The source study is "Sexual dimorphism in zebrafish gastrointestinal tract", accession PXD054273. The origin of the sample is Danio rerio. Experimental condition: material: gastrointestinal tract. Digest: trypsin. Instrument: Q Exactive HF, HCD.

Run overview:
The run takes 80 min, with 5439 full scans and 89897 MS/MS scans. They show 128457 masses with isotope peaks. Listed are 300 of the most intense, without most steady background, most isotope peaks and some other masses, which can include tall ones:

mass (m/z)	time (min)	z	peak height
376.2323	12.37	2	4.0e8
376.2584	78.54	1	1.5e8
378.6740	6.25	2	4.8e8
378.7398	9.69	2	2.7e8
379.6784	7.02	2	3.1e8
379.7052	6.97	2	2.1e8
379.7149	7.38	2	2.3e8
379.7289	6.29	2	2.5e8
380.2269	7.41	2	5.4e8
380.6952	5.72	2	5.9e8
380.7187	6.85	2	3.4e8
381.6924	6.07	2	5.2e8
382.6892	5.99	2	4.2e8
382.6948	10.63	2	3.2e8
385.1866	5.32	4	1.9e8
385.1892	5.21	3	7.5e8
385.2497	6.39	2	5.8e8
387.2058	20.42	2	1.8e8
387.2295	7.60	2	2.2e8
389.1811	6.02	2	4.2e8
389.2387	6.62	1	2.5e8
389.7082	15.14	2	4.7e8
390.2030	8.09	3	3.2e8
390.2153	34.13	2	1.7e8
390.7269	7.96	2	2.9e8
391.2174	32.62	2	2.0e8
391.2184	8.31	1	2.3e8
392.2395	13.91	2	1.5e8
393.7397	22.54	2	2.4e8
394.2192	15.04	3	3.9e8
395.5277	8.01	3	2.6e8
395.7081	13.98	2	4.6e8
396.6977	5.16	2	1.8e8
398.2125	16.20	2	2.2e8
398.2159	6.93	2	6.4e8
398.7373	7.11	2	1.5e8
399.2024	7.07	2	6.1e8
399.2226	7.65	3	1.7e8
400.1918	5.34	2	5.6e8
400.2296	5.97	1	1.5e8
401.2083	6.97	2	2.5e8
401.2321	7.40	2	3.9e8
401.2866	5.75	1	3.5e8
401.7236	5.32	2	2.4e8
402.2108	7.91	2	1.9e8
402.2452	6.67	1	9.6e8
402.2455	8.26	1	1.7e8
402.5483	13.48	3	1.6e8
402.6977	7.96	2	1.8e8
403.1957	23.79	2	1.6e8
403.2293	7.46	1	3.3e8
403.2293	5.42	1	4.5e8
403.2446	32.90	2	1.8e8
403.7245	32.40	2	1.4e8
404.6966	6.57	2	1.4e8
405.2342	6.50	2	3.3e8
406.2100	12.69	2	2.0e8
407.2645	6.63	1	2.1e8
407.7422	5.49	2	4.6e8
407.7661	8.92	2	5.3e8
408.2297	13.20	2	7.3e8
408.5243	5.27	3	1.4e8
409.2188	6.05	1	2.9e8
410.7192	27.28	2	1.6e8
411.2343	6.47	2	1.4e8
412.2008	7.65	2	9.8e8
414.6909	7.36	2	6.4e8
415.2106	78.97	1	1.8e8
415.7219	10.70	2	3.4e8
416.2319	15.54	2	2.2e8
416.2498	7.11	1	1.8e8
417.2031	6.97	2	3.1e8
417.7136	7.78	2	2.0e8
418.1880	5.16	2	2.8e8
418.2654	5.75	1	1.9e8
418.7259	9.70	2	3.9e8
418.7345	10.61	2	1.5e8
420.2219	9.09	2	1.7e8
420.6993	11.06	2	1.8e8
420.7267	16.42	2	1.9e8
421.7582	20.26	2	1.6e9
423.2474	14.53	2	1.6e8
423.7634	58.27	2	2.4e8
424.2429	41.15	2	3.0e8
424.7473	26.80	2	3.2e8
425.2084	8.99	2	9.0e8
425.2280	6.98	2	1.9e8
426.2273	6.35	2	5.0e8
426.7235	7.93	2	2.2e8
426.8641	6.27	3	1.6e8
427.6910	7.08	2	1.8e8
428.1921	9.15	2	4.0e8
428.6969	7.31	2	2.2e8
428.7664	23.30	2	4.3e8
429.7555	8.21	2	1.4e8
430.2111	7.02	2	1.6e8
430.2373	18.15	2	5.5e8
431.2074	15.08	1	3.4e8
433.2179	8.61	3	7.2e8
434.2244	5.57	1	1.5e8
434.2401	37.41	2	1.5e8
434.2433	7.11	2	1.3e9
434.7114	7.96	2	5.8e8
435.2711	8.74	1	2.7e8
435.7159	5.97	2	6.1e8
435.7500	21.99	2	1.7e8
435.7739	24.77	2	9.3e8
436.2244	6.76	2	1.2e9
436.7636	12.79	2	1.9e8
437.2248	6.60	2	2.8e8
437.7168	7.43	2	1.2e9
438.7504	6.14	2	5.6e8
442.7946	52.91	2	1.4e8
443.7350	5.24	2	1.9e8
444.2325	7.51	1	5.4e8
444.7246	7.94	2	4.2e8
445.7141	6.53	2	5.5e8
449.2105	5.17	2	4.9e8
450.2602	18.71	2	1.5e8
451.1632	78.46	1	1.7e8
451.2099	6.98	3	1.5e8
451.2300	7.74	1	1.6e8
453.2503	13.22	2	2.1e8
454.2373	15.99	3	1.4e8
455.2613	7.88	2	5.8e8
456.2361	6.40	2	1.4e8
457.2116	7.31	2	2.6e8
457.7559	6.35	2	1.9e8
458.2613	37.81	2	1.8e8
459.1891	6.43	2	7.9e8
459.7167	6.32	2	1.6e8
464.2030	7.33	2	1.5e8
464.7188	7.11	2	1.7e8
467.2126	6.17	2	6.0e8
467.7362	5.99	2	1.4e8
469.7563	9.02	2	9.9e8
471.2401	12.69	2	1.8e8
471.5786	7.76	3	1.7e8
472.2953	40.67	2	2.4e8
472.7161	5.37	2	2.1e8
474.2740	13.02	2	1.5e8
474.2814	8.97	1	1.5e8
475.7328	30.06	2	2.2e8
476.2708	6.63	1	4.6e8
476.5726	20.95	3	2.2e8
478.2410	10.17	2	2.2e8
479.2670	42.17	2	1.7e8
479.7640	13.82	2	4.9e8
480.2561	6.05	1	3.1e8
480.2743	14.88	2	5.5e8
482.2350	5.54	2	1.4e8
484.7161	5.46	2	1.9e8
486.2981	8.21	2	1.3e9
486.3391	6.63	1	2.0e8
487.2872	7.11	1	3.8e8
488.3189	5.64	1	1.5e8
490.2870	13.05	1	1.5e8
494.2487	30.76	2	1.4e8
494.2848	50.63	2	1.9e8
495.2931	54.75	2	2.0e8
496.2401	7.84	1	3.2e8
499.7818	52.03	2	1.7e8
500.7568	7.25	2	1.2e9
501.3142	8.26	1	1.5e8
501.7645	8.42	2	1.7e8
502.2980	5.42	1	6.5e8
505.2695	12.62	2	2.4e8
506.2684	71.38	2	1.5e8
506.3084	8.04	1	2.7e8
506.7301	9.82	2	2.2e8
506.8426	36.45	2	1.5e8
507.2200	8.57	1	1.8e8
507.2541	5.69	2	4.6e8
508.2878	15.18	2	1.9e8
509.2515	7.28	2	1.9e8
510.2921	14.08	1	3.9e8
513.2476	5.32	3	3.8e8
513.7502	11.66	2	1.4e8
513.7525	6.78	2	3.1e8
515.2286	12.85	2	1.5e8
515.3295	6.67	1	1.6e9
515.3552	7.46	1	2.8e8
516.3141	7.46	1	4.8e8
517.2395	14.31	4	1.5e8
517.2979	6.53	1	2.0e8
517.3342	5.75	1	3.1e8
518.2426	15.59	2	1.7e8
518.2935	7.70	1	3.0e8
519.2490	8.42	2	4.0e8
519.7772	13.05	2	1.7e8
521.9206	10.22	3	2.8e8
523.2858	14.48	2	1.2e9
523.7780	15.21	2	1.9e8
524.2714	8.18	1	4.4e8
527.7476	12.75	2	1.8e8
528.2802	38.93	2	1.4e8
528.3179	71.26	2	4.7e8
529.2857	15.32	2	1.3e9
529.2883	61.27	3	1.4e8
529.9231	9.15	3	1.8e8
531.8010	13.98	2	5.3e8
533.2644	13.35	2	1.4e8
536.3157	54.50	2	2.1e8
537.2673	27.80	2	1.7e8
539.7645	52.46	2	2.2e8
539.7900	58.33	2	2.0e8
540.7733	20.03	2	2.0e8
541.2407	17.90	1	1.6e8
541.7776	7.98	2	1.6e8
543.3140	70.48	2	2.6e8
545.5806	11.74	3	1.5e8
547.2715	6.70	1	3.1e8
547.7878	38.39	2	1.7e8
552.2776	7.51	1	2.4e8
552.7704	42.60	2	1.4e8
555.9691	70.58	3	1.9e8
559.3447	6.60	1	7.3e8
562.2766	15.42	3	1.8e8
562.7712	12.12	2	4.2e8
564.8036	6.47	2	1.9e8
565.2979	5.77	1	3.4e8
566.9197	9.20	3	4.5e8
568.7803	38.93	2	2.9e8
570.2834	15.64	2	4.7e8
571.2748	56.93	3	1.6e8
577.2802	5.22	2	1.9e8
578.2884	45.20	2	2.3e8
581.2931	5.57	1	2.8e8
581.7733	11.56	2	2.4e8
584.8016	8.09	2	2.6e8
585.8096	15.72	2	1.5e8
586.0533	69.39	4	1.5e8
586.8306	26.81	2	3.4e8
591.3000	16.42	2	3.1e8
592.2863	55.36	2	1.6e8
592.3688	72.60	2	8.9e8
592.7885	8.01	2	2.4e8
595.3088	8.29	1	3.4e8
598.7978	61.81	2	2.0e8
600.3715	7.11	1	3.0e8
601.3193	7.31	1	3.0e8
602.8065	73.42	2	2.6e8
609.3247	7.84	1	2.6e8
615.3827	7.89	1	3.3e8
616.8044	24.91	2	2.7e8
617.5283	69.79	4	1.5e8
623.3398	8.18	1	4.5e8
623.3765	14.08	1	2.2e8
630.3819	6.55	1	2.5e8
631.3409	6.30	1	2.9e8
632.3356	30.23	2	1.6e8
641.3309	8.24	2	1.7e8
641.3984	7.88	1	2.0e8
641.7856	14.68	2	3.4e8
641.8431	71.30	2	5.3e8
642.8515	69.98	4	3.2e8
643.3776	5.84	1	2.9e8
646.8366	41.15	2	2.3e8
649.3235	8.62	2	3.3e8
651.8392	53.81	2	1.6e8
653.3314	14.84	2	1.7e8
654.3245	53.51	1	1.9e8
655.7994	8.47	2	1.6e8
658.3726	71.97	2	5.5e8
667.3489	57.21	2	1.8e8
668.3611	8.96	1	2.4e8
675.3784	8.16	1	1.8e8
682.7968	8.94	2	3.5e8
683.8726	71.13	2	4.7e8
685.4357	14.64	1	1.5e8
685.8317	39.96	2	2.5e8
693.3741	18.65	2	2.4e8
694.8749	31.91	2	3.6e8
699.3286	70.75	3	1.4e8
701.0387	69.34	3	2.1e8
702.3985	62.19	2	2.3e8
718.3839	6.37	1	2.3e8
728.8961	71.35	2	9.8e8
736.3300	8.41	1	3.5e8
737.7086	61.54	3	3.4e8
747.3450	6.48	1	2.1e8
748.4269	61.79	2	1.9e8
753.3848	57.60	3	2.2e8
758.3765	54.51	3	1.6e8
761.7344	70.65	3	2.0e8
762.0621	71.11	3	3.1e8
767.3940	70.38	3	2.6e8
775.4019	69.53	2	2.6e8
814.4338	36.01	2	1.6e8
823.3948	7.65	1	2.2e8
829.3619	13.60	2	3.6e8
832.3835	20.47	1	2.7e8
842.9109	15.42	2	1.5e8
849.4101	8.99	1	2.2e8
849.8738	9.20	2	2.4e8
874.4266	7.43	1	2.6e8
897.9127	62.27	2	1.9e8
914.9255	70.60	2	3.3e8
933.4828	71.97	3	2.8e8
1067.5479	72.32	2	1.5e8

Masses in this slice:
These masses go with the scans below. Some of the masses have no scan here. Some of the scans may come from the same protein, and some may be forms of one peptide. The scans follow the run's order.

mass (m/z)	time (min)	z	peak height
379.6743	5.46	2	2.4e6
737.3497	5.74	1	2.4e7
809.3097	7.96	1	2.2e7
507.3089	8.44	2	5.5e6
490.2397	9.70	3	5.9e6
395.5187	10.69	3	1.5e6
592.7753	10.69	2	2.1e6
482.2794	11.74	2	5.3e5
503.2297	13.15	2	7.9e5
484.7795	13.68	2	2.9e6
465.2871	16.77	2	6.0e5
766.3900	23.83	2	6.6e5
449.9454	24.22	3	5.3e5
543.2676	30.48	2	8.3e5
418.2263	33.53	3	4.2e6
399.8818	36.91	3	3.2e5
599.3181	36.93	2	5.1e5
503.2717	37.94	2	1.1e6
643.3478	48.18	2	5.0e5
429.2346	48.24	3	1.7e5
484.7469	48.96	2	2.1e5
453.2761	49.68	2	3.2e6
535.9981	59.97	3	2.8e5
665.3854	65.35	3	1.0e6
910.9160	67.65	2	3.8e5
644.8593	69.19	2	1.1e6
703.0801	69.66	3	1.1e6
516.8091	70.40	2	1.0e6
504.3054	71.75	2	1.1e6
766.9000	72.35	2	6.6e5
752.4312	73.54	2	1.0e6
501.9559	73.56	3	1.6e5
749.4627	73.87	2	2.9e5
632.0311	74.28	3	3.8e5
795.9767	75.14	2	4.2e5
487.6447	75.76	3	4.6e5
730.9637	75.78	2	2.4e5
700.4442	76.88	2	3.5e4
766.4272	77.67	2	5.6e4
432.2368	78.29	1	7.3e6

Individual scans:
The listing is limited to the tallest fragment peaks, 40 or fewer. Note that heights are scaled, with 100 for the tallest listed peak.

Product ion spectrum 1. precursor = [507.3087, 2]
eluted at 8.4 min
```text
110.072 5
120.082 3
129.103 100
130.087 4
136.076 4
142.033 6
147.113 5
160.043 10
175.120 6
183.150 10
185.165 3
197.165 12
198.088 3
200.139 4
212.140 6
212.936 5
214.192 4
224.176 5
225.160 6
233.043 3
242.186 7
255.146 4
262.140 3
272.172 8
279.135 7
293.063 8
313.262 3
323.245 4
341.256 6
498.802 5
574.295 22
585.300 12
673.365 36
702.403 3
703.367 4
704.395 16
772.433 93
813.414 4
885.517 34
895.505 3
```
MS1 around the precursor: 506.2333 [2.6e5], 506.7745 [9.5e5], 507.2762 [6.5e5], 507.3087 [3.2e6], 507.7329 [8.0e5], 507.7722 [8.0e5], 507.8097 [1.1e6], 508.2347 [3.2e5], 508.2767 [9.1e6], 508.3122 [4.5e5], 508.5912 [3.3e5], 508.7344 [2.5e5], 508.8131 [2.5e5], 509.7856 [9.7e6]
Best match: KIVVSNTPR
P(correct): 99%
Protein: Stalled ribosome sensor GCN1 (gcn1, A0AC58G8S1)
Peak labels:
- 175.120: y1
- 272.172: y2
- 574.295: y5
- 673.365: y6
- 772.433: y7
- 885.517: y8
- 242.186: b2
- 341.256: b3
- 255.146: y2-NH3
- 279.135: y5-NH3++
- 224.176: b2-H2O
- 225.160: b2-NH3
- 323.245: b3-H2O
- 214.192: a2
- 313.262: a3
- 498.802: precursor-NH3++

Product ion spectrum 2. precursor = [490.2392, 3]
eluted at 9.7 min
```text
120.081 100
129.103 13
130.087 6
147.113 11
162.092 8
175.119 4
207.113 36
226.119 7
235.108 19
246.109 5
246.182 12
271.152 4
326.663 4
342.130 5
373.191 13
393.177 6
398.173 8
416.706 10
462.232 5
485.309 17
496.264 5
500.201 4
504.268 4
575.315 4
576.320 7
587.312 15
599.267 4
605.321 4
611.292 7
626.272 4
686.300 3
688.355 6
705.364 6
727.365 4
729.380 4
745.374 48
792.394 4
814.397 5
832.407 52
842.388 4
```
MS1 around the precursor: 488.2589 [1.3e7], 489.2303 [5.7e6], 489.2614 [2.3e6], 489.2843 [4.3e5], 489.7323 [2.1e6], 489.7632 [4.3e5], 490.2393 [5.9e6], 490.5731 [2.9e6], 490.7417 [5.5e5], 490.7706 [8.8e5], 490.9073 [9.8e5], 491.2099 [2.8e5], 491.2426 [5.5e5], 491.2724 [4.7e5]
Best match: GAREEHDIIEGDK
P(correct): 60%
Could also be: other (40%)
Protein: GTPase IMAP family member 8 (LOC108179126, A0A8M6YXT6), if the peptide is right
Peak labels:
- 147.113: y1
- 398.173: b7++
- 129.103: y1-H2O
- 130.087: y1-NH3

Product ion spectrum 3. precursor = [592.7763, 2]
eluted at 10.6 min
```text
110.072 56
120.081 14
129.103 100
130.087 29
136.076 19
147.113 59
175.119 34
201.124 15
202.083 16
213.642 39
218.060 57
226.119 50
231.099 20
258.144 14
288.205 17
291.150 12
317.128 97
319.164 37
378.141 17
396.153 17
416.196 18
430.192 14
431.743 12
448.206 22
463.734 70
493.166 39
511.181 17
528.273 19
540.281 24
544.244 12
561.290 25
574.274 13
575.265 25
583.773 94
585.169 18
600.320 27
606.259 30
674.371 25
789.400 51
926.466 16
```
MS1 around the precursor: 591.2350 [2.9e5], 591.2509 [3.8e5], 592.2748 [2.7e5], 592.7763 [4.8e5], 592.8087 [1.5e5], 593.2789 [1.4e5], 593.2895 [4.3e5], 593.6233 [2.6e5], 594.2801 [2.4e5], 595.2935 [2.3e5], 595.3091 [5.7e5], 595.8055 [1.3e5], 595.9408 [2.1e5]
Best match: EEHDIIEGDK
P(correct): 99%
Protein: GTPase IMAP family member 8 (LOC108179126, A0A8M6YXT6)
Peak labels:
- 147.113: y1
- 319.164: y3
- 448.206: y4
- 561.290: y5
- 674.371: y6
- 789.400: y7
- 926.466: y8
- 463.734: y8++
- 396.153: b3
- 511.181: b4
- 129.103: y1-H2O
- 130.087: y1-NH3
- 430.192: y4-H2O
- 378.141: b3-H2O
- 493.166: b4-H2O
- 606.259: b5-H2O
- 231.099: a2
- 583.773: precursor-H2O++
- 110.072: imm(H)

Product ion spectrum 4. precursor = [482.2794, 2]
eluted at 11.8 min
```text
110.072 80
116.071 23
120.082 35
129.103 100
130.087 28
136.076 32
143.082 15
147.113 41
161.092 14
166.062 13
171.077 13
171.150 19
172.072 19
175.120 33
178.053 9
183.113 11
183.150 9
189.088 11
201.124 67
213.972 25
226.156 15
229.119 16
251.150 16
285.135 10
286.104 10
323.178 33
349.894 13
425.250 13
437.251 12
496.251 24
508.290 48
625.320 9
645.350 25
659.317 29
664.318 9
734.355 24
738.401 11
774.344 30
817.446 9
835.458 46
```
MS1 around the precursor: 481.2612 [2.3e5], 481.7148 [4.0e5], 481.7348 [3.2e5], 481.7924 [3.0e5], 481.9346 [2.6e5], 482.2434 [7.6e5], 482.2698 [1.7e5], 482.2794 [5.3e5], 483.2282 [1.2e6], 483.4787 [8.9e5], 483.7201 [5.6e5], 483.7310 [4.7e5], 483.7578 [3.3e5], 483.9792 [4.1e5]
Best match: KPLFTTEK
P(correct): 99%
Protein: Stalled ribosome sensor GCN1 (gcn1, A0AC58G8S1)
Peak labels:
- 147.113: y1
- 625.320: y5
- 738.401: y6
- 835.458: y7
- 226.156: b2
- 817.446: b7
- 129.103: y1-H2O
- 130.087: y1-NH3
- 120.082: imm(F)

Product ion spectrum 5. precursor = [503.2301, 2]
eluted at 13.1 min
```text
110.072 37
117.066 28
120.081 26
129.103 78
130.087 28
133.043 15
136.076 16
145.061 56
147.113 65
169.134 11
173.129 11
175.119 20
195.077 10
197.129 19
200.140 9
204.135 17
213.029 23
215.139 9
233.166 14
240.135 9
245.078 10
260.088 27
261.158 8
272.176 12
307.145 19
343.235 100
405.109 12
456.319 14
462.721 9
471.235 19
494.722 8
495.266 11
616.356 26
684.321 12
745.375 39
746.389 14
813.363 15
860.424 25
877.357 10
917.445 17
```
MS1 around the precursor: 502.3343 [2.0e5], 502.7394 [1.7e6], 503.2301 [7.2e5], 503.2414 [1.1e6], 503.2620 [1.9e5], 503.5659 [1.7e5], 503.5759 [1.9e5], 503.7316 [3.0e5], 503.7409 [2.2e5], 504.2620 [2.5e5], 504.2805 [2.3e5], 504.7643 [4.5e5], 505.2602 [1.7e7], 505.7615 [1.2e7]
Best match: KEM[Oxidation]FFC[Carbamidomethyl]K
P(correct): 98%
Protein: GTPase IMAP family member 8 (LOC108179126, A0A8M6YXT6)
Peak labels:
- 147.113: y1
- 307.145: y2
- 877.357: y6
- 129.103: y1-H2O
- 130.087: y1-NH3
- 684.321: y5-CH4SO
- 813.363: y6-CH4SO
- 240.135: b2-H2O
- 494.722: precursor-NH3++
- 120.081: imm(F)
- 133.043: imm(C(cam))

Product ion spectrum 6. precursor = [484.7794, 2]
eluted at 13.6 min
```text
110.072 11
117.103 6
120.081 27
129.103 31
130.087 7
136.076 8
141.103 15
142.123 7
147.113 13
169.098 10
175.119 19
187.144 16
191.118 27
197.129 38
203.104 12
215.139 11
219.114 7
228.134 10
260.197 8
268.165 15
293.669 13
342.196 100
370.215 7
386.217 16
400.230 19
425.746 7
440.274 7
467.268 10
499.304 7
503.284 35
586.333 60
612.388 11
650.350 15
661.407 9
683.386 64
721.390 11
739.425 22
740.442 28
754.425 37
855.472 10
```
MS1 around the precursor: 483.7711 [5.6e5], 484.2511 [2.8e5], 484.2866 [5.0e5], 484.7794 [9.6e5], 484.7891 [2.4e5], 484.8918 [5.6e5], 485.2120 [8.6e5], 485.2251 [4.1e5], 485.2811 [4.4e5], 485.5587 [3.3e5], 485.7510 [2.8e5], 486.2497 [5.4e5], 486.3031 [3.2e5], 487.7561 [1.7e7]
Best match: LTAPPVNTR
P(correct): 99%
Protein: Stalled ribosome sensor GCN1 (gcn1, A0AC58G8S1)
Peak labels:
- 175.119: y1
- 586.333: y5
- 293.669: y5++
- 683.386: y6
- 342.196: y6++
- 754.425: y7
- 855.472: y8
- 215.139: b2
- 197.129: b2-H2O
- 268.165: b3-H2O
- 187.144: a2
- 141.103: int AP-CO
- 169.098: int AP

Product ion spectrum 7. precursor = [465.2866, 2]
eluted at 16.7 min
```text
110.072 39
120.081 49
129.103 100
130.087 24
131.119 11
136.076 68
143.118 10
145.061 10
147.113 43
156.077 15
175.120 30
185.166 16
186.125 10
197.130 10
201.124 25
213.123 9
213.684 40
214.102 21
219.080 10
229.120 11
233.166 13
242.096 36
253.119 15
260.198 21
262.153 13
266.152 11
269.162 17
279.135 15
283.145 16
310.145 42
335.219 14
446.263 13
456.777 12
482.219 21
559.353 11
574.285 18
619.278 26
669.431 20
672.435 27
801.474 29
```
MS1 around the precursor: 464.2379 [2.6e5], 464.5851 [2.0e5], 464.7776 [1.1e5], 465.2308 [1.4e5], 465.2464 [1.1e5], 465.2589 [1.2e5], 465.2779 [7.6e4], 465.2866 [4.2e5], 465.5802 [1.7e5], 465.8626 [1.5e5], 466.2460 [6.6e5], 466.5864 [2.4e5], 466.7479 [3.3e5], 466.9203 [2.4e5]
Best match: KEILGELK
P(correct): 95%
Protein: Stalled ribosome sensor GCN1 (gcn1, A0AC58G8S1)
Peak labels:
- 147.113: y1
- 260.198: y2
- 446.263: y4
- 672.435: y6
- 801.474: y7
- 129.103: y1-H2O
- 130.087: y1-NH3
- 456.777: precursor-NH3++

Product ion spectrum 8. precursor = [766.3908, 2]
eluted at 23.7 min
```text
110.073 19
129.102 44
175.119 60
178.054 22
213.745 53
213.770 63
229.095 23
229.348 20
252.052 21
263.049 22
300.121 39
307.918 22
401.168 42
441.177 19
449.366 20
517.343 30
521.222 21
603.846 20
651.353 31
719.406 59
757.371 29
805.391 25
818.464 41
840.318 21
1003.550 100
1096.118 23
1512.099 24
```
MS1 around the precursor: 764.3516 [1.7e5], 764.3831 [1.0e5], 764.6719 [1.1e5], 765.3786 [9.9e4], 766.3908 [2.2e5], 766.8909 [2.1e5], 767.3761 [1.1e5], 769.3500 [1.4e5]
Best match: [Acetyl]-AADTQGQVSDTLKR
P(correct): 99%
Protein: Stalled ribosome sensor GCN1 (gcn1, A0AC58G8S1)
Peak labels:
- 175.119: y1
- 517.343: y4
- 719.406: y6
- 818.464: y7
- 1003.550: y9
- 300.121: b3
- 401.168: b4
- 757.371: precursor-H2O++

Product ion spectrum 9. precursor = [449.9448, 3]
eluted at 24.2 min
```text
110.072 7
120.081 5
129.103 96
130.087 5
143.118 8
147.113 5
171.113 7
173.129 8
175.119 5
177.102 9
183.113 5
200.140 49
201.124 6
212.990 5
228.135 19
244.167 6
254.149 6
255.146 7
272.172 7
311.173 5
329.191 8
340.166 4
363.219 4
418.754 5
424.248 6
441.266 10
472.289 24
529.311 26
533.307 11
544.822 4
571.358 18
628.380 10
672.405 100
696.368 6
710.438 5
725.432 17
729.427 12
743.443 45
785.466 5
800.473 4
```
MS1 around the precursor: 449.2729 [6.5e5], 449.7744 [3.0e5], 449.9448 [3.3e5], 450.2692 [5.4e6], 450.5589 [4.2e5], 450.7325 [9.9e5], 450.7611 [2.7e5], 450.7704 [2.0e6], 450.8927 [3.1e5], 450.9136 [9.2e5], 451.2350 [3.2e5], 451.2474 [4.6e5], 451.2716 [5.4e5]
Best match: RAVLQAAHIAGLK
P(correct): 90%
Protein: Hypoxia up-regulated protein 1 (hyou1, Q7ZUW2)
Peak labels:
- 147.113: y1
- 710.438: b7
- 424.248: b8++
- 544.822: b11++
- 129.103: y1-H2O
- 130.087: y1-NH3
- 110.072: imm(H)

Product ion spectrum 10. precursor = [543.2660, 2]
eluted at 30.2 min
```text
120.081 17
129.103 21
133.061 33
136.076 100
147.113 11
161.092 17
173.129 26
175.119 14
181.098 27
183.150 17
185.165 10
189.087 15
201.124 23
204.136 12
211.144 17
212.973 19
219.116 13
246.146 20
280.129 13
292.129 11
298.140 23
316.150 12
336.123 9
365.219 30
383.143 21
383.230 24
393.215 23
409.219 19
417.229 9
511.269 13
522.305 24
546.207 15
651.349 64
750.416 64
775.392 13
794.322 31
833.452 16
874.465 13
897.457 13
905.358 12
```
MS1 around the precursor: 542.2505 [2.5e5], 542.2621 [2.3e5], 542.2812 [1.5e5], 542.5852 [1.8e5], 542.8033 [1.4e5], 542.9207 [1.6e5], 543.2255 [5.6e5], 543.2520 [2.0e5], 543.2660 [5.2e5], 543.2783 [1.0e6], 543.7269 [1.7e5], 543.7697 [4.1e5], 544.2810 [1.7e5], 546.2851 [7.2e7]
Best match: TSM[Oxidation]VEIFSR
P(correct): 99%
Protein: UDP-glucuronosyltransferase (ugt1a2, F1QM88)
Peak labels:
- 175.119: y1
- 409.219: y3
- 522.305: y4
- 651.349: y5
- 750.416: y6
- 897.457: y7
- 189.087: b2
- 336.123: b3
- 833.452: y7-CH4SO
- 161.092: a2
- 511.269: precursor-CH4SO++
- 120.081: imm(F)

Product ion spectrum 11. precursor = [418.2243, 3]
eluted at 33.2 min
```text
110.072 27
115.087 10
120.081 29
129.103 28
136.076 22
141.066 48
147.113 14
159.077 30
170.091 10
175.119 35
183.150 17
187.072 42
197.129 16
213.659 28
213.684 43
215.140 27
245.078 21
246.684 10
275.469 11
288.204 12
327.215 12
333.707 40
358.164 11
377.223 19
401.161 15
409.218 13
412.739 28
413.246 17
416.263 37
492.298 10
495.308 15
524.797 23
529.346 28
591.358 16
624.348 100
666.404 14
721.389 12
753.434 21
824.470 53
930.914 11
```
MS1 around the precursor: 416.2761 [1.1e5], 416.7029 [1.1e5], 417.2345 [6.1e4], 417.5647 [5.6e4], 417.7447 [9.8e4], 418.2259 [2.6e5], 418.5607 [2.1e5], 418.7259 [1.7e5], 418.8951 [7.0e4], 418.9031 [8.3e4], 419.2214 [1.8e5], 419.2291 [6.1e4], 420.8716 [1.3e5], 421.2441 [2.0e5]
Best match: ADEIASHLLQR
P(correct): 90%
Protein: UDP-glucuronosyltransferase (ugt1a2, F1QM88)
Peak labels:
- 175.119: y1
- 416.263: y3
- 529.346: y4
- 666.404: y5
- 333.707: y5++
- 753.434: y6
- 377.223: y6++
- 824.470: y7
- 412.739: y7++
- 187.072: b2
- 524.797: y9-H2O++
- 159.077: a2
- 245.078: int DE
- 358.164: int DEI
- 409.218: int IASH
- 110.072: imm(H)

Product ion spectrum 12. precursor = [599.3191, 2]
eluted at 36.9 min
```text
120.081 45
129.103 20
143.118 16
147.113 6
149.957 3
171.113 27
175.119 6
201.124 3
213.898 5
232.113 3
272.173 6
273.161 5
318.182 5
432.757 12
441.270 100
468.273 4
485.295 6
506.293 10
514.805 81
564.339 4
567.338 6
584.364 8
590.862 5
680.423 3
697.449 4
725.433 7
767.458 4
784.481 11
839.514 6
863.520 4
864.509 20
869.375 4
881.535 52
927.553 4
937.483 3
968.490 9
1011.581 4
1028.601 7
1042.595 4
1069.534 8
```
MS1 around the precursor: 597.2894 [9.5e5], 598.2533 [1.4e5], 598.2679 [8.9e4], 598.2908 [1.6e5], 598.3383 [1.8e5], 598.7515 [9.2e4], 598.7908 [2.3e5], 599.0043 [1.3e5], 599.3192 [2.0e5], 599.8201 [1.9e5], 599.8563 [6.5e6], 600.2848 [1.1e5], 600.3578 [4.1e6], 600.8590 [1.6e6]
Best match: KTSMVEIFSR
P(correct): 90%
Protein: UDP-glucuronosyltransferase (ugt1a2, F1QM88)
Peak labels:
- 175.119: y1
- 968.490: y8
- 1069.534: y9
- 120.081: imm(F)

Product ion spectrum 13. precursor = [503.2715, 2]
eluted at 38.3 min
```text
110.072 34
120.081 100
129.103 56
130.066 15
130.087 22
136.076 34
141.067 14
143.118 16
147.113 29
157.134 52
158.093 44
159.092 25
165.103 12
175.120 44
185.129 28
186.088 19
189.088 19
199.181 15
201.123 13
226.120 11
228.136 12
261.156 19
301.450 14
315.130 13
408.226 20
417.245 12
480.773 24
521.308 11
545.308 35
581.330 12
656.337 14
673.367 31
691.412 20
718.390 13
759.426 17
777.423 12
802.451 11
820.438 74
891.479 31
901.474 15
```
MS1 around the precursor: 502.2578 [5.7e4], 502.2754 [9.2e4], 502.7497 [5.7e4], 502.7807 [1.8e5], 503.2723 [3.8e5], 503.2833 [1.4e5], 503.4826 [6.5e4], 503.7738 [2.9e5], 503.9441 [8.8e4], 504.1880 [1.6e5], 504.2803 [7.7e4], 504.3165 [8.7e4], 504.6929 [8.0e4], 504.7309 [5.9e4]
Best match: NAEGLLFNK
P(correct): 99%
Protein: UDP-glucuronosyltransferase (ugt1a2, F1QM88)
Peak labels:
- 147.113: y1
- 261.156: y2
- 408.226: y3
- 521.308: y4
- 691.412: y6
- 891.479: y8
- 186.088: b2
- 315.130: b3
- 129.103: y1-H2O
- 130.087: y1-NH3
- 802.451: y7-H2O
- 158.093: a2
- 120.081: imm(F)

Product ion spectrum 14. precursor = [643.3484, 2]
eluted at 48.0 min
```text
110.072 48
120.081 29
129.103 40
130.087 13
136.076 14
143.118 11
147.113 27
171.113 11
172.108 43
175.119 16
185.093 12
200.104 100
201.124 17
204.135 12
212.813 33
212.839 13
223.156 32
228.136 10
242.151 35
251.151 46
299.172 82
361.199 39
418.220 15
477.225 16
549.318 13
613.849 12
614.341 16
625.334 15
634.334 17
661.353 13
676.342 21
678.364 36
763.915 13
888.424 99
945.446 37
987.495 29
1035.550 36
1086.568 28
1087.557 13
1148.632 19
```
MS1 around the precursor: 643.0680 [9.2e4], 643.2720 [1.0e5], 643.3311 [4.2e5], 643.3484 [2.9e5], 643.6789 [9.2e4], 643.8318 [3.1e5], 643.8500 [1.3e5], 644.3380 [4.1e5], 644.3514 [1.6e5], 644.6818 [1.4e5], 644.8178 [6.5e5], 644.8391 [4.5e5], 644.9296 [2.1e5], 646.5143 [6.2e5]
Best match: HLFNILAGSEGK
P(correct): 99%
Protein: Stalled ribosome sensor GCN1 (gcn1, A0AC58G8S1)
Peak labels:
- 147.113: y1
- 204.135: y2
- 661.353: y7
- 1035.550: y10
- 1148.632: y11
- 251.151: b2
- 129.103: y1-H2O
- 130.087: y1-NH3
- 223.156: a2
- 242.151: int LAG
- 110.072: imm(H)
- 120.081: imm(F)

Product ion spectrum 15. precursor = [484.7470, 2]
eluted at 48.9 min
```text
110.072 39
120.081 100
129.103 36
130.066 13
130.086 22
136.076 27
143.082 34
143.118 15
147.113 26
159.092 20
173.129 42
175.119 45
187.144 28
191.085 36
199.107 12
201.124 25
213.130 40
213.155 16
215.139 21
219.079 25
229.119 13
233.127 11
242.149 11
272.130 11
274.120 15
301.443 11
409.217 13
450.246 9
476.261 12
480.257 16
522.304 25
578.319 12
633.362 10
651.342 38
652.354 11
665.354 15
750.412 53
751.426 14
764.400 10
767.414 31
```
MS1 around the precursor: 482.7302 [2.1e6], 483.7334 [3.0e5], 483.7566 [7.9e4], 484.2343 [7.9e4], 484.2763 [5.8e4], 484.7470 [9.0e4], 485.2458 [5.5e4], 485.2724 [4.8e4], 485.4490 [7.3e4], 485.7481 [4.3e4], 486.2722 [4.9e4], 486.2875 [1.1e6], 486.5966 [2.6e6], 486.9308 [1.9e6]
Relative to scan 10, the neutral mass is about 117.04 Da lighter. Shared peaks include that scan's y1, y3, y4, y5 and y6. Moved by the same mass: scan 10's b3 to 219.079 (b2 here).
Best match: SMVEIFSR
P(correct): 99%
Protein: UDP-glucuronosyltransferase (ugt1a2, F1QM88)
Peak labels:
- 175.119: y1
- 409.217: y3
- 522.304: y4
- 651.342: y5
- 750.412: y6
- 219.079: b2
- 191.085: a2
- 120.081: imm(F)

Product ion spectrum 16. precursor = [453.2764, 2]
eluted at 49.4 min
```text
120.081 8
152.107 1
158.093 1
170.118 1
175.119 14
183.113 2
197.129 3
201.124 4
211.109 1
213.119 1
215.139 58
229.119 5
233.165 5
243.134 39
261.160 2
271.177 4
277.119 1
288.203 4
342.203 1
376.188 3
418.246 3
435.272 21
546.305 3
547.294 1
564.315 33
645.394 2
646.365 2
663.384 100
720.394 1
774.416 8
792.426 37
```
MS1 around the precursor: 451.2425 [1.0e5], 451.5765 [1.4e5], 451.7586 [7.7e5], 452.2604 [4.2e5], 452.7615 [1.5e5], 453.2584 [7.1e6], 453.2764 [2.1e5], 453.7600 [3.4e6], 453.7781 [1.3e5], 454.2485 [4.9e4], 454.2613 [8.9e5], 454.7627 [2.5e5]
Best match: FLQSILGK
P(correct): 60%
Could also be: other (40%)
Protein: Hypoxia up-regulated protein 1 (hyou1, Q7ZUW2), if the peptide is right
Peak labels:
- 645.394: y6
- 261.160: b2
- 233.165: a2
- 120.081: imm(F)

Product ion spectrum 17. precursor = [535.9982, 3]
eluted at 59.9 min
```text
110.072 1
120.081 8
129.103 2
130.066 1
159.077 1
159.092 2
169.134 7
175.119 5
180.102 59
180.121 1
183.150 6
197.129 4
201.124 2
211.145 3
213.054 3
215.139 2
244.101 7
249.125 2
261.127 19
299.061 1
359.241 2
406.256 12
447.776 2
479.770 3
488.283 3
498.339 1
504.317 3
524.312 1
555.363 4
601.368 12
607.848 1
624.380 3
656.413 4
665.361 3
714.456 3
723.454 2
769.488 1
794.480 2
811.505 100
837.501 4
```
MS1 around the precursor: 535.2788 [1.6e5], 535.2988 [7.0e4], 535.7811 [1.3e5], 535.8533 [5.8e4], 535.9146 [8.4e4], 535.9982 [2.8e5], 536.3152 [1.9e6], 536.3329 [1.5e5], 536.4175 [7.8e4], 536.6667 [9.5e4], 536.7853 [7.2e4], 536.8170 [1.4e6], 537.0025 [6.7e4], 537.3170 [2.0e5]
Best match: ALRPSVVNITGPLIR
P(correct): 90%
Protein: Stalled ribosome sensor GCN1 (gcn1, A0AC58G8S1)
Peak labels:
- 175.119: y1
- 498.339: y4
- 555.363: y5
- 656.413: y6
- 769.488: y7
- 624.380: b6
- 723.454: b7
- 837.501: b8

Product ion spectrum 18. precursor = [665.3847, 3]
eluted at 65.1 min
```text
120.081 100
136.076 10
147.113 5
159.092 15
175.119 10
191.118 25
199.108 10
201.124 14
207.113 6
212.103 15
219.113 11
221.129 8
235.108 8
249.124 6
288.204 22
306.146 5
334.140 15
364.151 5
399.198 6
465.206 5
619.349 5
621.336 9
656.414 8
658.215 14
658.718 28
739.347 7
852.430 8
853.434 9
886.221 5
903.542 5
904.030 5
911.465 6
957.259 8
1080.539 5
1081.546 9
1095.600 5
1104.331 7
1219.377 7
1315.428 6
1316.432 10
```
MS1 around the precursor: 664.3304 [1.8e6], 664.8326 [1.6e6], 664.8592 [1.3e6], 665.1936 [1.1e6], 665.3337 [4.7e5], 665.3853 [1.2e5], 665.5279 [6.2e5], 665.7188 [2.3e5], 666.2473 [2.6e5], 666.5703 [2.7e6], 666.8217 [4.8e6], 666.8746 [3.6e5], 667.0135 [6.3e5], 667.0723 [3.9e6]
Best match: TSAEALRPSVVNITGPLIR
P(correct): 60%
Could also be: other (40%)
Protein: Stalled ribosome sensor GCN1 (gcn1, A0AC58G8S1), if the peptide is right
Peak labels:
- 175.119: y1
- 288.204: y2
- 656.414: y6
- 903.542: y17++

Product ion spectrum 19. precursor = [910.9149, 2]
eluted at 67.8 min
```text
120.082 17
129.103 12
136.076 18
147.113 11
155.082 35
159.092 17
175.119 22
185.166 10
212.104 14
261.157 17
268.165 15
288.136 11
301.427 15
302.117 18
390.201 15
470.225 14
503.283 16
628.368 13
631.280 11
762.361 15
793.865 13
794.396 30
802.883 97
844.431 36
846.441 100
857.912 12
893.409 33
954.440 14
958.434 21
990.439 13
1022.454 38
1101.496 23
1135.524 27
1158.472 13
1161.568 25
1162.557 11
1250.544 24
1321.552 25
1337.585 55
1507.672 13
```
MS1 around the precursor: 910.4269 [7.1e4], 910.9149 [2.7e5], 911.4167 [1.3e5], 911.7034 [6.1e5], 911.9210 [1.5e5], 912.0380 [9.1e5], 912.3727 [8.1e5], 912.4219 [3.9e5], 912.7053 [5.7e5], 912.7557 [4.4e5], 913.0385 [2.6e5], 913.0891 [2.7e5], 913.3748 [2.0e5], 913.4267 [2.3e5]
Best match: DTPGLSDIEMSEEEIR
P(correct): 99%
Protein: GTPase IMAP family member 8 (LOC108179126, A0A8M6YXT6)
Peak labels:
- 175.119: y1
- 762.361: y6
- 893.409: y7
- 1022.454: y8
- 1135.524: y9
- 1250.544: y10
- 1337.585: y11
- 1507.672: y13
- 802.883: y14++
- 793.865: y14-H2O++
- 268.165: int PGL
- 470.225: int PGLSD

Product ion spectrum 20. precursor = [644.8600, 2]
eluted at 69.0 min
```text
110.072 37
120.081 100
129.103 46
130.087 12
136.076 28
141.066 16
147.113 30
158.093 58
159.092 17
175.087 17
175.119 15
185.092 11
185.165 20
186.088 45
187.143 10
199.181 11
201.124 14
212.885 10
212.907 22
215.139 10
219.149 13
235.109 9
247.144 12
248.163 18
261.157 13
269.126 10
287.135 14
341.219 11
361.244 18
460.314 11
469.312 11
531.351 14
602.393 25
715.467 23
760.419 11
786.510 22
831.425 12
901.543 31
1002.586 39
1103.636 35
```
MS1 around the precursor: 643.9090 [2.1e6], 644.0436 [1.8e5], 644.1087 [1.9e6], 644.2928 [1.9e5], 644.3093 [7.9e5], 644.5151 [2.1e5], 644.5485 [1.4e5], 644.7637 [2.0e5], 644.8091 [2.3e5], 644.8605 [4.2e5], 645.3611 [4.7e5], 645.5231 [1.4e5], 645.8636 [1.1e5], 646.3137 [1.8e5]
Best match: NATTDALAAVLTK
P(correct): 99%
Protein: Ankyrin-3 isoform X1 (ank3b, A0AC58GX00)
Peak labels:
- 147.113: y1
- 248.163: y2
- 361.244: y3
- 460.314: y4
- 531.351: y5
- 602.393: y6
- 715.467: y7
- 786.510: y8
- 901.543: y9
- 1002.586: y10
- 1103.636: y11
- 186.088: b2
- 287.135: b3
- 129.103: y1-H2O
- 130.087: y1-NH3
- 269.126: b3-H2O
- 158.093: a2
- 187.143: int LT-CO
- 215.139: int LT

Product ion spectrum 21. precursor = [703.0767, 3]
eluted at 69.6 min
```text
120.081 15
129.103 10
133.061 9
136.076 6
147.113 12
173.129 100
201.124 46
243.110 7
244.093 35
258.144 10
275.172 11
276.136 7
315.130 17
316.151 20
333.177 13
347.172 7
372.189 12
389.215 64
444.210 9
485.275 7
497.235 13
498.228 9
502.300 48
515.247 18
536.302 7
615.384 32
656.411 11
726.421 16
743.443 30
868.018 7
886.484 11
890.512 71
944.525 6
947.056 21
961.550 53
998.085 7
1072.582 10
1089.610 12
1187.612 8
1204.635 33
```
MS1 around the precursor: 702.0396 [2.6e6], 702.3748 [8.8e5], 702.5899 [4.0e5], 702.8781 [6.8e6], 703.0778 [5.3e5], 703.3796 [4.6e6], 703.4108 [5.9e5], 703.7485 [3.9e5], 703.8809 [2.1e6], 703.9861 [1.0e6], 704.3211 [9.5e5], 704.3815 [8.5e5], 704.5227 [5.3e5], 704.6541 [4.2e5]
Best match: LTSAEALRPSVVNITGPLIR
P(correct): 60%
Could also be: other (40%)
Protein: Stalled ribosome sensor GCN1 (gcn1, A0AC58G8S1), if the peptide is right
Peak labels:
- 656.411: y6
- 868.018: y16++
- 947.056: y18++
- 726.421: b14++
Apparently also in the isolation window: SLDQAFQILNQK (2+, m/z 702.88): y1 147.113, b2 201.124, y2 275.172, b3 316.151, y3 389.215, b4 444.210, y4 502.300, b5 515.247, y5 615.384, y6 743.443, y7 890.512, y8 961.550, y9 1089.610, y10 1204.635

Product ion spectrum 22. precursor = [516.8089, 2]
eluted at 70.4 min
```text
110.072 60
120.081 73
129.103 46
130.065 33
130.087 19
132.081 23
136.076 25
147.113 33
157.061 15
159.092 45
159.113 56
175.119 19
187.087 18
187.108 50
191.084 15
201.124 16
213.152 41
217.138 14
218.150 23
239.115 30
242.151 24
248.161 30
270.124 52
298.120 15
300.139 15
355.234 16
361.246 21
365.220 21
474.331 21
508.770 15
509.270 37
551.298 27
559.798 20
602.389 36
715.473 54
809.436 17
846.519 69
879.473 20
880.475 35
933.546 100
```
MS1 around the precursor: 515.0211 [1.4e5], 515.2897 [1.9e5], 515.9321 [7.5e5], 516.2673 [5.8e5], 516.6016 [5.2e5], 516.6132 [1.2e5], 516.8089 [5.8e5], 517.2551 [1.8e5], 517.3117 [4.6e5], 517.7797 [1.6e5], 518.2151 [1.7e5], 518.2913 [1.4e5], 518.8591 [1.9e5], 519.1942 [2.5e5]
Best match: VSMLQLLTK
P(correct): 99%
Protein: Stalled ribosome sensor GCN1 (gcn1, A0AC58G8S1)
Peak labels:
- 147.113: y1
- 248.161: y2
- 361.246: y3
- 474.331: y4
- 602.389: y5
- 715.473: y6
- 846.519: y7
- 933.546: y8
- 187.108: b2
- 129.103: y1-H2O
- 130.087: y1-NH3
- 300.139: b3-H2O
- 159.113: a2
- 355.234: int LQL

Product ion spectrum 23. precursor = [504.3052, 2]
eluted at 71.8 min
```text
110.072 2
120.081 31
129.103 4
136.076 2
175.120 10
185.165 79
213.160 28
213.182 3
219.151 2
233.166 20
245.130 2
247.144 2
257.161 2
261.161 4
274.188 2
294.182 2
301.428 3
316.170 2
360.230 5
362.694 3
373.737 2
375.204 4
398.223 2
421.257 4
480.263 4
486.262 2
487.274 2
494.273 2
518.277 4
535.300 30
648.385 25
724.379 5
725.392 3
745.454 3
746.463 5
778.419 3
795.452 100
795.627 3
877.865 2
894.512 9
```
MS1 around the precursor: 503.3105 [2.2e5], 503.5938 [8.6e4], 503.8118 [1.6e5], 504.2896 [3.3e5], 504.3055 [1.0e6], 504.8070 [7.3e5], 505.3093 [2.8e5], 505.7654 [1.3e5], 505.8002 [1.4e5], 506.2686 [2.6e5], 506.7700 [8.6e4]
Best match: LVFLNFVR
P(correct): 99%
Protein: Lysophosphatidylserine lipase ABHD12 (abhd12, Q08C93)
Peak labels:
- 175.120: y1
- 274.188: y2
- 421.257: y3
- 535.300: y4
- 648.385: y5
- 795.452: y6
- 213.160: b2
- 360.230: b3
- 257.161: y2-NH3
- 518.277: y4-NH3
- 778.419: y6-NH3
- 185.165: a2
- 219.151: int VF-CO
- 233.166: int FL-CO
- 247.144: int VF
- 261.161: int FL
- 375.204: int FLN
- 120.081: imm(F)

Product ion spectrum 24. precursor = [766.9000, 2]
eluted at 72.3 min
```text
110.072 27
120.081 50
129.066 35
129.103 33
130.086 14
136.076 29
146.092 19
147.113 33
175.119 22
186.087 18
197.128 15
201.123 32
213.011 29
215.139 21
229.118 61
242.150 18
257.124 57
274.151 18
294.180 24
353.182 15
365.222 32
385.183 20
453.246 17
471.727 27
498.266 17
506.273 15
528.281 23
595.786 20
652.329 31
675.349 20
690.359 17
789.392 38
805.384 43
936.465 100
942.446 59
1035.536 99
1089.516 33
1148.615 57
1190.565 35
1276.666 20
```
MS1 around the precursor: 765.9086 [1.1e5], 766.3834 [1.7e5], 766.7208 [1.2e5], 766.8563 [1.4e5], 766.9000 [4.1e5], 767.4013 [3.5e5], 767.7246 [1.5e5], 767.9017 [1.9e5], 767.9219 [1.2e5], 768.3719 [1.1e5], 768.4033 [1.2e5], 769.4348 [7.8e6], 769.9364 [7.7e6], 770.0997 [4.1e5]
Best match: AGQQLVFNFYAFK
P(correct): 99%
Protein: Ankyrin-3 isoform X1 (ank3b, A0AC58GX00)
Peak labels:
- 147.113: y1
- 294.180: y2
- 365.222: y3
- 528.281: y4
- 675.349: y5
- 789.392: y6
- 936.465: y7
- 1035.536: y8
- 1148.615: y9
- 1276.666: y10
- 129.066: b2
- 257.124: b3
- 385.183: b4
- 498.266: b5
- 129.103: y1-H2O
- 130.086: y1-NH3
- 186.087: int GQ
- 242.150: int QL
- 120.081: imm(F)
- 136.076: imm(Y)

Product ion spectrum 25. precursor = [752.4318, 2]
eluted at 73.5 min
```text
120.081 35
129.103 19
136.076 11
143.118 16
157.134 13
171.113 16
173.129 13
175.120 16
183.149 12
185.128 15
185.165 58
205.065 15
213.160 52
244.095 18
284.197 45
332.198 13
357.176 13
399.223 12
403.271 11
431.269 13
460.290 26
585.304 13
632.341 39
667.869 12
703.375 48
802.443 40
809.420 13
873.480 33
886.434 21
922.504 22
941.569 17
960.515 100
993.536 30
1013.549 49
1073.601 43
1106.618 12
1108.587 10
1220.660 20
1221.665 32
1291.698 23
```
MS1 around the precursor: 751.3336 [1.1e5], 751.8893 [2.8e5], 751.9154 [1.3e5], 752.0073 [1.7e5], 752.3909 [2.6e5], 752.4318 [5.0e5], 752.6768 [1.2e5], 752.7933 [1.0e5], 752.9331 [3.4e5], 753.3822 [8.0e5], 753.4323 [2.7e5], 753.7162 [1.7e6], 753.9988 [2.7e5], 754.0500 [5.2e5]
Best match: VLAFLSAVAGDALTR
P(correct): 99%
Protein: Stalled ribosome sensor GCN1 (gcn1, A0AC58G8S1)
Peak labels:
- 175.120: y1
- 460.290: y4
- 632.341: y6
- 703.375: y7
- 802.443: y8
- 873.480: y9
- 960.515: y10
- 1073.601: y11
- 1220.660: y12
- 1291.698: y13
- 213.160: b2
- 284.197: b3
- 431.269: b4
- 185.165: a2
- 403.271: a4
- 143.118: int AV-CO
- 157.134: int LA-CO
- 171.113: int AV
- 185.128: int LA
- 244.095: int AGD
- 332.198: int LAF
- 357.176: int GDAL
- 120.081: imm(F)

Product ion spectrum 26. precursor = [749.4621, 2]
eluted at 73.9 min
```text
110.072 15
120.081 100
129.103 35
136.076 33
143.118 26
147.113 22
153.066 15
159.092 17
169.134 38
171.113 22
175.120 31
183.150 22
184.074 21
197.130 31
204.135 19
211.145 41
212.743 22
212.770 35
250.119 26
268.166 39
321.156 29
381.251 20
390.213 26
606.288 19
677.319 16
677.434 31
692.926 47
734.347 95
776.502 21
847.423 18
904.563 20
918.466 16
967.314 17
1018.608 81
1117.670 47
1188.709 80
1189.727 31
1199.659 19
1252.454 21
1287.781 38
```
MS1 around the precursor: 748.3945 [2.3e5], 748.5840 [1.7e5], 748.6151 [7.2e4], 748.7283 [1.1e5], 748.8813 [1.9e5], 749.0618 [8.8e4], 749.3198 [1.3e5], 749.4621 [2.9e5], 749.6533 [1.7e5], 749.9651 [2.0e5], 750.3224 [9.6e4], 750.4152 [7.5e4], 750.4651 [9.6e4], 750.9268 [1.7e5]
Best match: IPVAVNQVLLYLR
P(correct): 99%
Protein: Nucleolar pre-ribosomal-associated protein 1 (urb1, A0A0R4ILM9)
Peak labels:
- 175.120: y1
- 677.434: y5
- 776.502: y6
- 904.563: y7
- 1018.608: y8
- 1117.670: y9
- 1188.709: y10
- 1287.781: y11
- 692.926: y12++
- 211.145: b2
- 381.251: b4
- 183.150: a2
- 268.166: int PVA
- 136.076: imm(Y)

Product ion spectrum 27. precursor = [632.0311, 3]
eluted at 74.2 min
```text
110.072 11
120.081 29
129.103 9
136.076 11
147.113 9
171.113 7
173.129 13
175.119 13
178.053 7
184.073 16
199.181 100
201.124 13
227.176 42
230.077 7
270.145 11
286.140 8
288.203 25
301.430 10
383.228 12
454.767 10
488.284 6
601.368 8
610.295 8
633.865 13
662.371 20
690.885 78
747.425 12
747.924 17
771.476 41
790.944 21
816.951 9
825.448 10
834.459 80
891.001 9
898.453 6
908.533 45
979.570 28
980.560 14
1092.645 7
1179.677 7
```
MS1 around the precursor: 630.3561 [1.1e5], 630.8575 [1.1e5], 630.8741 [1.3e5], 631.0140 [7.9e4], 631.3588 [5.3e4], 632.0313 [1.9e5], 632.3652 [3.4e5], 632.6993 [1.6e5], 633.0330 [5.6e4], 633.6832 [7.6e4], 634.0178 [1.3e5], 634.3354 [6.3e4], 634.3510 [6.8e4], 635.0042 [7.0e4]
Best match: LLSSLGGSSLAHGLLAELR
P(correct): 99%
Protein: Stalled ribosome sensor GCN1 (gcn1, A0AC58G8S1)
Peak labels:
- 175.119: y1
- 288.203: y2
- 488.284: y4
- 601.368: y5
- 771.476: y7
- 908.533: y8
- 454.767: y8++
- 979.570: y9
- 1092.645: y10
- 1179.677: y11
- 633.865: y12++
- 662.371: y13++
- 690.885: y14++
- 747.425: y15++
- 790.944: y16++
- 834.459: y17++
- 891.001: y18++
- 227.176: b2
- 825.448: y17-H2O++
- 383.228: b4-H2O
- 199.181: a2
- 171.113: int LG
- 173.129: int LS-CO
- 201.124: int LS
- 110.072: imm(H)
- 747.924: y15++ 13C

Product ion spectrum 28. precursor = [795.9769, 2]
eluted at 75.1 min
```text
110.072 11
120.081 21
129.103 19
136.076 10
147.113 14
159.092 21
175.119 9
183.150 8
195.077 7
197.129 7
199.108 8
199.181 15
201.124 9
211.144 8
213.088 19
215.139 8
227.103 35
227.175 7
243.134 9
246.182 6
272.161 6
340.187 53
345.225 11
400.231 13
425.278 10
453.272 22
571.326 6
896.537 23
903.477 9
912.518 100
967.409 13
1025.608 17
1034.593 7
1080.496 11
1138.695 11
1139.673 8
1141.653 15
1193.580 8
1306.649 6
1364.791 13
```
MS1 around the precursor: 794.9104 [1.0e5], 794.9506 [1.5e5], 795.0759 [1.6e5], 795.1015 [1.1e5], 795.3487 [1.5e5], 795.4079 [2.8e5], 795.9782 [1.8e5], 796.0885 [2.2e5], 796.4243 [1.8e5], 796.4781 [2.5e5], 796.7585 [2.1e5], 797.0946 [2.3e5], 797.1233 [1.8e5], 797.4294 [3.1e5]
Best match: ILPEIIPILEDGLR
P(correct): 90%
Protein: Stalled ribosome sensor GCN1 (gcn1, A0AC58G8S1)
Peak labels:
- 175.119: y1
- 345.225: y3
- 912.518: y8
- 1025.608: y9
- 1138.695: y10
- 1364.791: y12
- 227.175: b2
- 453.272: b4
- 199.181: a2
- 425.278: a4
- 340.187: int LPE

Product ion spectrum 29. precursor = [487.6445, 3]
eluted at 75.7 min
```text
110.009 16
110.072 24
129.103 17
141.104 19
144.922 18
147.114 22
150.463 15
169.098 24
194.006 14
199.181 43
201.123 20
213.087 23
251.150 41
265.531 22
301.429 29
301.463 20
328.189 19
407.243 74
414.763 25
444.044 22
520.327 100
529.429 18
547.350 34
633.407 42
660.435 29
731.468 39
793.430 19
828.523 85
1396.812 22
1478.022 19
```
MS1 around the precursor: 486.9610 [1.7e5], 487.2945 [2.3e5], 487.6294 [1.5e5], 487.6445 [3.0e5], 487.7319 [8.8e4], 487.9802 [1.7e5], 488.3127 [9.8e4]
Best match: HLGVILPALLSSLK
P(correct): 99%
Protein: Stalled ribosome sensor GCN1 (gcn1, A0AC58G8S1)
Peak labels:
- 147.114: y1
- 547.350: y5
- 660.435: y6
- 731.468: y7
- 828.523: y8
- 414.763: y8++
- 251.150: b2
- 407.243: b4
- 520.327: b5
- 633.407: b6
- 129.103: y1-H2O
- 141.104: int PA-CO
- 169.098: int PA
- 201.123: int LS
- 110.072: imm(H)

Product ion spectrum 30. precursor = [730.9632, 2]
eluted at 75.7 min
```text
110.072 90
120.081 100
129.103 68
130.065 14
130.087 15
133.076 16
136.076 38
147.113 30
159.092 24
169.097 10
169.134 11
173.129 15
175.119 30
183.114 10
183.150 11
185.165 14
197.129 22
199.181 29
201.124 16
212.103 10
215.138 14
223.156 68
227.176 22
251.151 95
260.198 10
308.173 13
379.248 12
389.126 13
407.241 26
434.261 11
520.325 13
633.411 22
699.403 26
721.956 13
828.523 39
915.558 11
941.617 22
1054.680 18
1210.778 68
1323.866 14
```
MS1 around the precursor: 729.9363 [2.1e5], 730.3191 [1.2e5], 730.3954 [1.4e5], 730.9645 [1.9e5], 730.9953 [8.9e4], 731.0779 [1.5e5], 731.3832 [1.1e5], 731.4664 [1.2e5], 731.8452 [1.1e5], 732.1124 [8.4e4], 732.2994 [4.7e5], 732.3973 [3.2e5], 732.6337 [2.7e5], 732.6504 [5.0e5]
The same neutral mass as scan 29, in a different charge state and at about the same time. Shared peaks include scan 29's b2, b4, b5, b6, y1 and y8.
Best match: HLGVILPALLSSLK
P(correct): 99%
Protein: Stalled ribosome sensor GCN1 (gcn1, A0AC58G8S1)
Peak labels:
- 147.113: y1
- 260.198: y2
- 434.261: y4
- 828.523: y8
- 1054.680: y10
- 1210.778: y12
- 1323.866: y13
- 251.151: b2
- 308.173: b3
- 407.241: b4
- 520.325: b5
- 633.411: b6
- 129.103: y1-H2O
- 130.087: y1-NH3
- 223.156: a2
- 379.248: a4
- 721.956: precursor-H2O++
- 169.097: int PA
- 173.129: int LS-CO
- 183.114: int LS-H2O
- 199.181: int IL-CO
- 201.124: int LS
- 227.176: int IL
- 110.072: imm(H)

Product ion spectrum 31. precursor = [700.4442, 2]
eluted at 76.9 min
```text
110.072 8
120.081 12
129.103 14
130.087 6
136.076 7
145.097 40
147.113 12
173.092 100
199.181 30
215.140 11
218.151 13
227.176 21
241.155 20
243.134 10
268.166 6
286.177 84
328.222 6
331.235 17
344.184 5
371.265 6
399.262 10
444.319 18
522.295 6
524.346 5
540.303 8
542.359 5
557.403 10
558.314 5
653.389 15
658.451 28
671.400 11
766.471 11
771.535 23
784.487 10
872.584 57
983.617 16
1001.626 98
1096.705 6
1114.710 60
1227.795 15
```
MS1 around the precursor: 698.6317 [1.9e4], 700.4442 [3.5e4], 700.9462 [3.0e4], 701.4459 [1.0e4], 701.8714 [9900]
Best match: TALLETLTLLLAK
P(correct): 99%
Protein: Stalled ribosome sensor GCN1 (gcn1, A0AC58G8S1)
Peak labels:
- 147.113: y1
- 218.151: y2
- 331.235: y3
- 444.319: y4
- 557.403: y5
- 658.451: y6
- 771.535: y7
- 872.584: y8
- 1001.626: y9
- 1114.710: y10
- 1227.795: y11
- 173.092: b2
- 286.177: b3
- 399.262: b4
- 129.103: y1-H2O
- 130.087: y1-NH3
- 983.617: y9-H2O
- 1096.705: y10-H2O
- 268.166: b3-H2O
- 145.097: a2
- 371.265: a4
- 199.181: int LL-CO
- 215.140: int TL
- 227.176: int LL
- 243.134: int LE
- 328.222: int LTL
- 344.184: int LET

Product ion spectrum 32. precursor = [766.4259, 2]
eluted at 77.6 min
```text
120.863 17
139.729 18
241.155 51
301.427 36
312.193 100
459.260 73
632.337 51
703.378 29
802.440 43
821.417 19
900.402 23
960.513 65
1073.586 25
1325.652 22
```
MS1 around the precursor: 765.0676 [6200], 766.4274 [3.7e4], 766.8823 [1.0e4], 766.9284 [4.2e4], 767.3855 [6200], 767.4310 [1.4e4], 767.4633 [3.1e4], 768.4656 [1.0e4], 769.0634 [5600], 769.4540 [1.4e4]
Relative to scan 25, this peptide measures about 27.99 Da heavier. Shared peaks include that scan's y6, y7, y8, y10 and y11. Moved by the same mass: scan 25's b2 to 241.155, b3 to 312.193, b4 to 459.260.
Best match: [Formyl]-VLAFLSAVAGDALTR
P(correct): 90%
Protein: Stalled ribosome sensor GCN1 (gcn1, A0AC58G8S1)
Peak labels:
- 632.337: y6
- 703.378: y7
- 802.440: y8
- 960.513: y10
- 1073.586: y11
- 241.155: b2
- 312.193: b3
- 459.260: b4

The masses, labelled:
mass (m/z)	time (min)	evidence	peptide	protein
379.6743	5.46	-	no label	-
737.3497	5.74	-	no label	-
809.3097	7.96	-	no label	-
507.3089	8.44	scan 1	KIVVSNTPR	gcn1
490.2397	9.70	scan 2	GAREEHDIIEGDK (uncertain)	GTPase IMAP family member 8 (A0A8M6YXT6), if the peptide is right
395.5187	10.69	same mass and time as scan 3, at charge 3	EEHDIIEGDK	GTPase IMAP family member 8 (A0A8M6YXT6)
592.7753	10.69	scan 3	EEHDIIEGDK	GTPase IMAP family member 8 (A0A8M6YXT6)
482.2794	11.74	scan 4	KPLFTTEK	gcn1
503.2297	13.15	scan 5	KEM[Oxidation]FFC[Carbamidomethyl]K	GTPase IMAP family member 8 (A0A8M6YXT6)
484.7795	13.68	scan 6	LTAPPVNTR	gcn1
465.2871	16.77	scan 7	KEILGELK	gcn1
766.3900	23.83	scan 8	[Acetyl]-AADTQGQVSDTLKR	gcn1
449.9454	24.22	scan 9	RAVLQAAHIAGLK	hyou1
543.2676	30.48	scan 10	TSM[Oxidation]VEIFSR	ugt1a2
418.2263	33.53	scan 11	ADEIASHLLQR	ugt1a2
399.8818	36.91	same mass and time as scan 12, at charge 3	KTSMVEIFSR	ugt1a2
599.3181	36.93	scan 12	KTSMVEIFSR	ugt1a2
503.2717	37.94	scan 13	NAEGLLFNK	ugt1a2
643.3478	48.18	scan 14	HLFNILAGSEGK	gcn1
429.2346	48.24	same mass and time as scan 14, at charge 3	HLFNILAGSEGK	gcn1
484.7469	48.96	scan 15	SMVEIFSR	ugt1a2
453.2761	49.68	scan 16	FLQSILGK (uncertain)	hyou1, if the peptide is right
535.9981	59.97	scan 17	ALRPSVVNITGPLIR	gcn1
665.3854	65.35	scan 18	TSAEALRPSVVNITGPLIR (uncertain)	gcn1, if the peptide is right
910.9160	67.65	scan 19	DTPGLSDIEMSEEEIR	GTPase IMAP family member 8 (A0A8M6YXT6)
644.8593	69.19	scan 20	NATTDALAAVLTK	ank3b
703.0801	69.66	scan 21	LTSAEALRPSVVNITGPLIR (uncertain)	gcn1, if the peptide is right
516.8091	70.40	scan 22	VSMLQLLTK	gcn1
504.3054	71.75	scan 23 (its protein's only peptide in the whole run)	LVFLNFVR	abhd12 (rests on one peptide)
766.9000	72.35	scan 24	AGQQLVFNFYAFK	ank3b
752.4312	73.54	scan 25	VLAFLSAVAGDALTR	gcn1
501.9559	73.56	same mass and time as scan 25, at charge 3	VLAFLSAVAGDALTR	gcn1
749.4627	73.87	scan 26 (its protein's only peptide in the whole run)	IPVAVNQVLLYLR	urb1 (rests on one peptide)
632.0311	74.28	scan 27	LLSSLGGSSLAHGLLAELR	gcn1
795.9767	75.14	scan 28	ILPEIIPILEDGLR	gcn1
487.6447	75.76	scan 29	HLGVILPALLSSLK	gcn1
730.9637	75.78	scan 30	HLGVILPALLSSLK	gcn1
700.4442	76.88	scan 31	TALLETLTLLLAK	gcn1
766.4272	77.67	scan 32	[Formyl]-VLAFLSAVAGDALTR	gcn1
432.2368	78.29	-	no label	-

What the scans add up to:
- Scans 1, 4, 6, 7, 8, 14, 17, 22, 25, 27, 28, 29, 30, 31 and 32: 13 peptides of Stalled ribosome sensor GCN1 (gcn1, A0AC58G8S1). These scans cover residues 2-15, 29-36, 343-354, 524-531, 593-611, 1035-1043, 1905-1913, 1956-1969, 2080-2117, 2294-2308 and 2320-2332 of its 2669 residues. Scans 18 and 21 may belong here too.
- Scans 3, 5 and 19: 3 peptides of GTPase IMAP family member 8 (LOC108179126, A0A8M6YXT6). These scans cover residues 5-11, 18-27 and 106-121 of its 756 residues. Scan 2 may belong here too.
- Scans 10, 11, 12, 13 and 15: 5 peptides of UDP-glucuronosyltransferase (ugt1a2, F1QM88). These scans cover residues 119-127 and 223-243 of its 520 residues.
- Scans 20 and 24: 2 peptides of Ankyrin-3 isoform X1 (ank3b, A0AC58GX00). These scans cover residues 1396-1408 and 3907-3919 of its 4381 residues.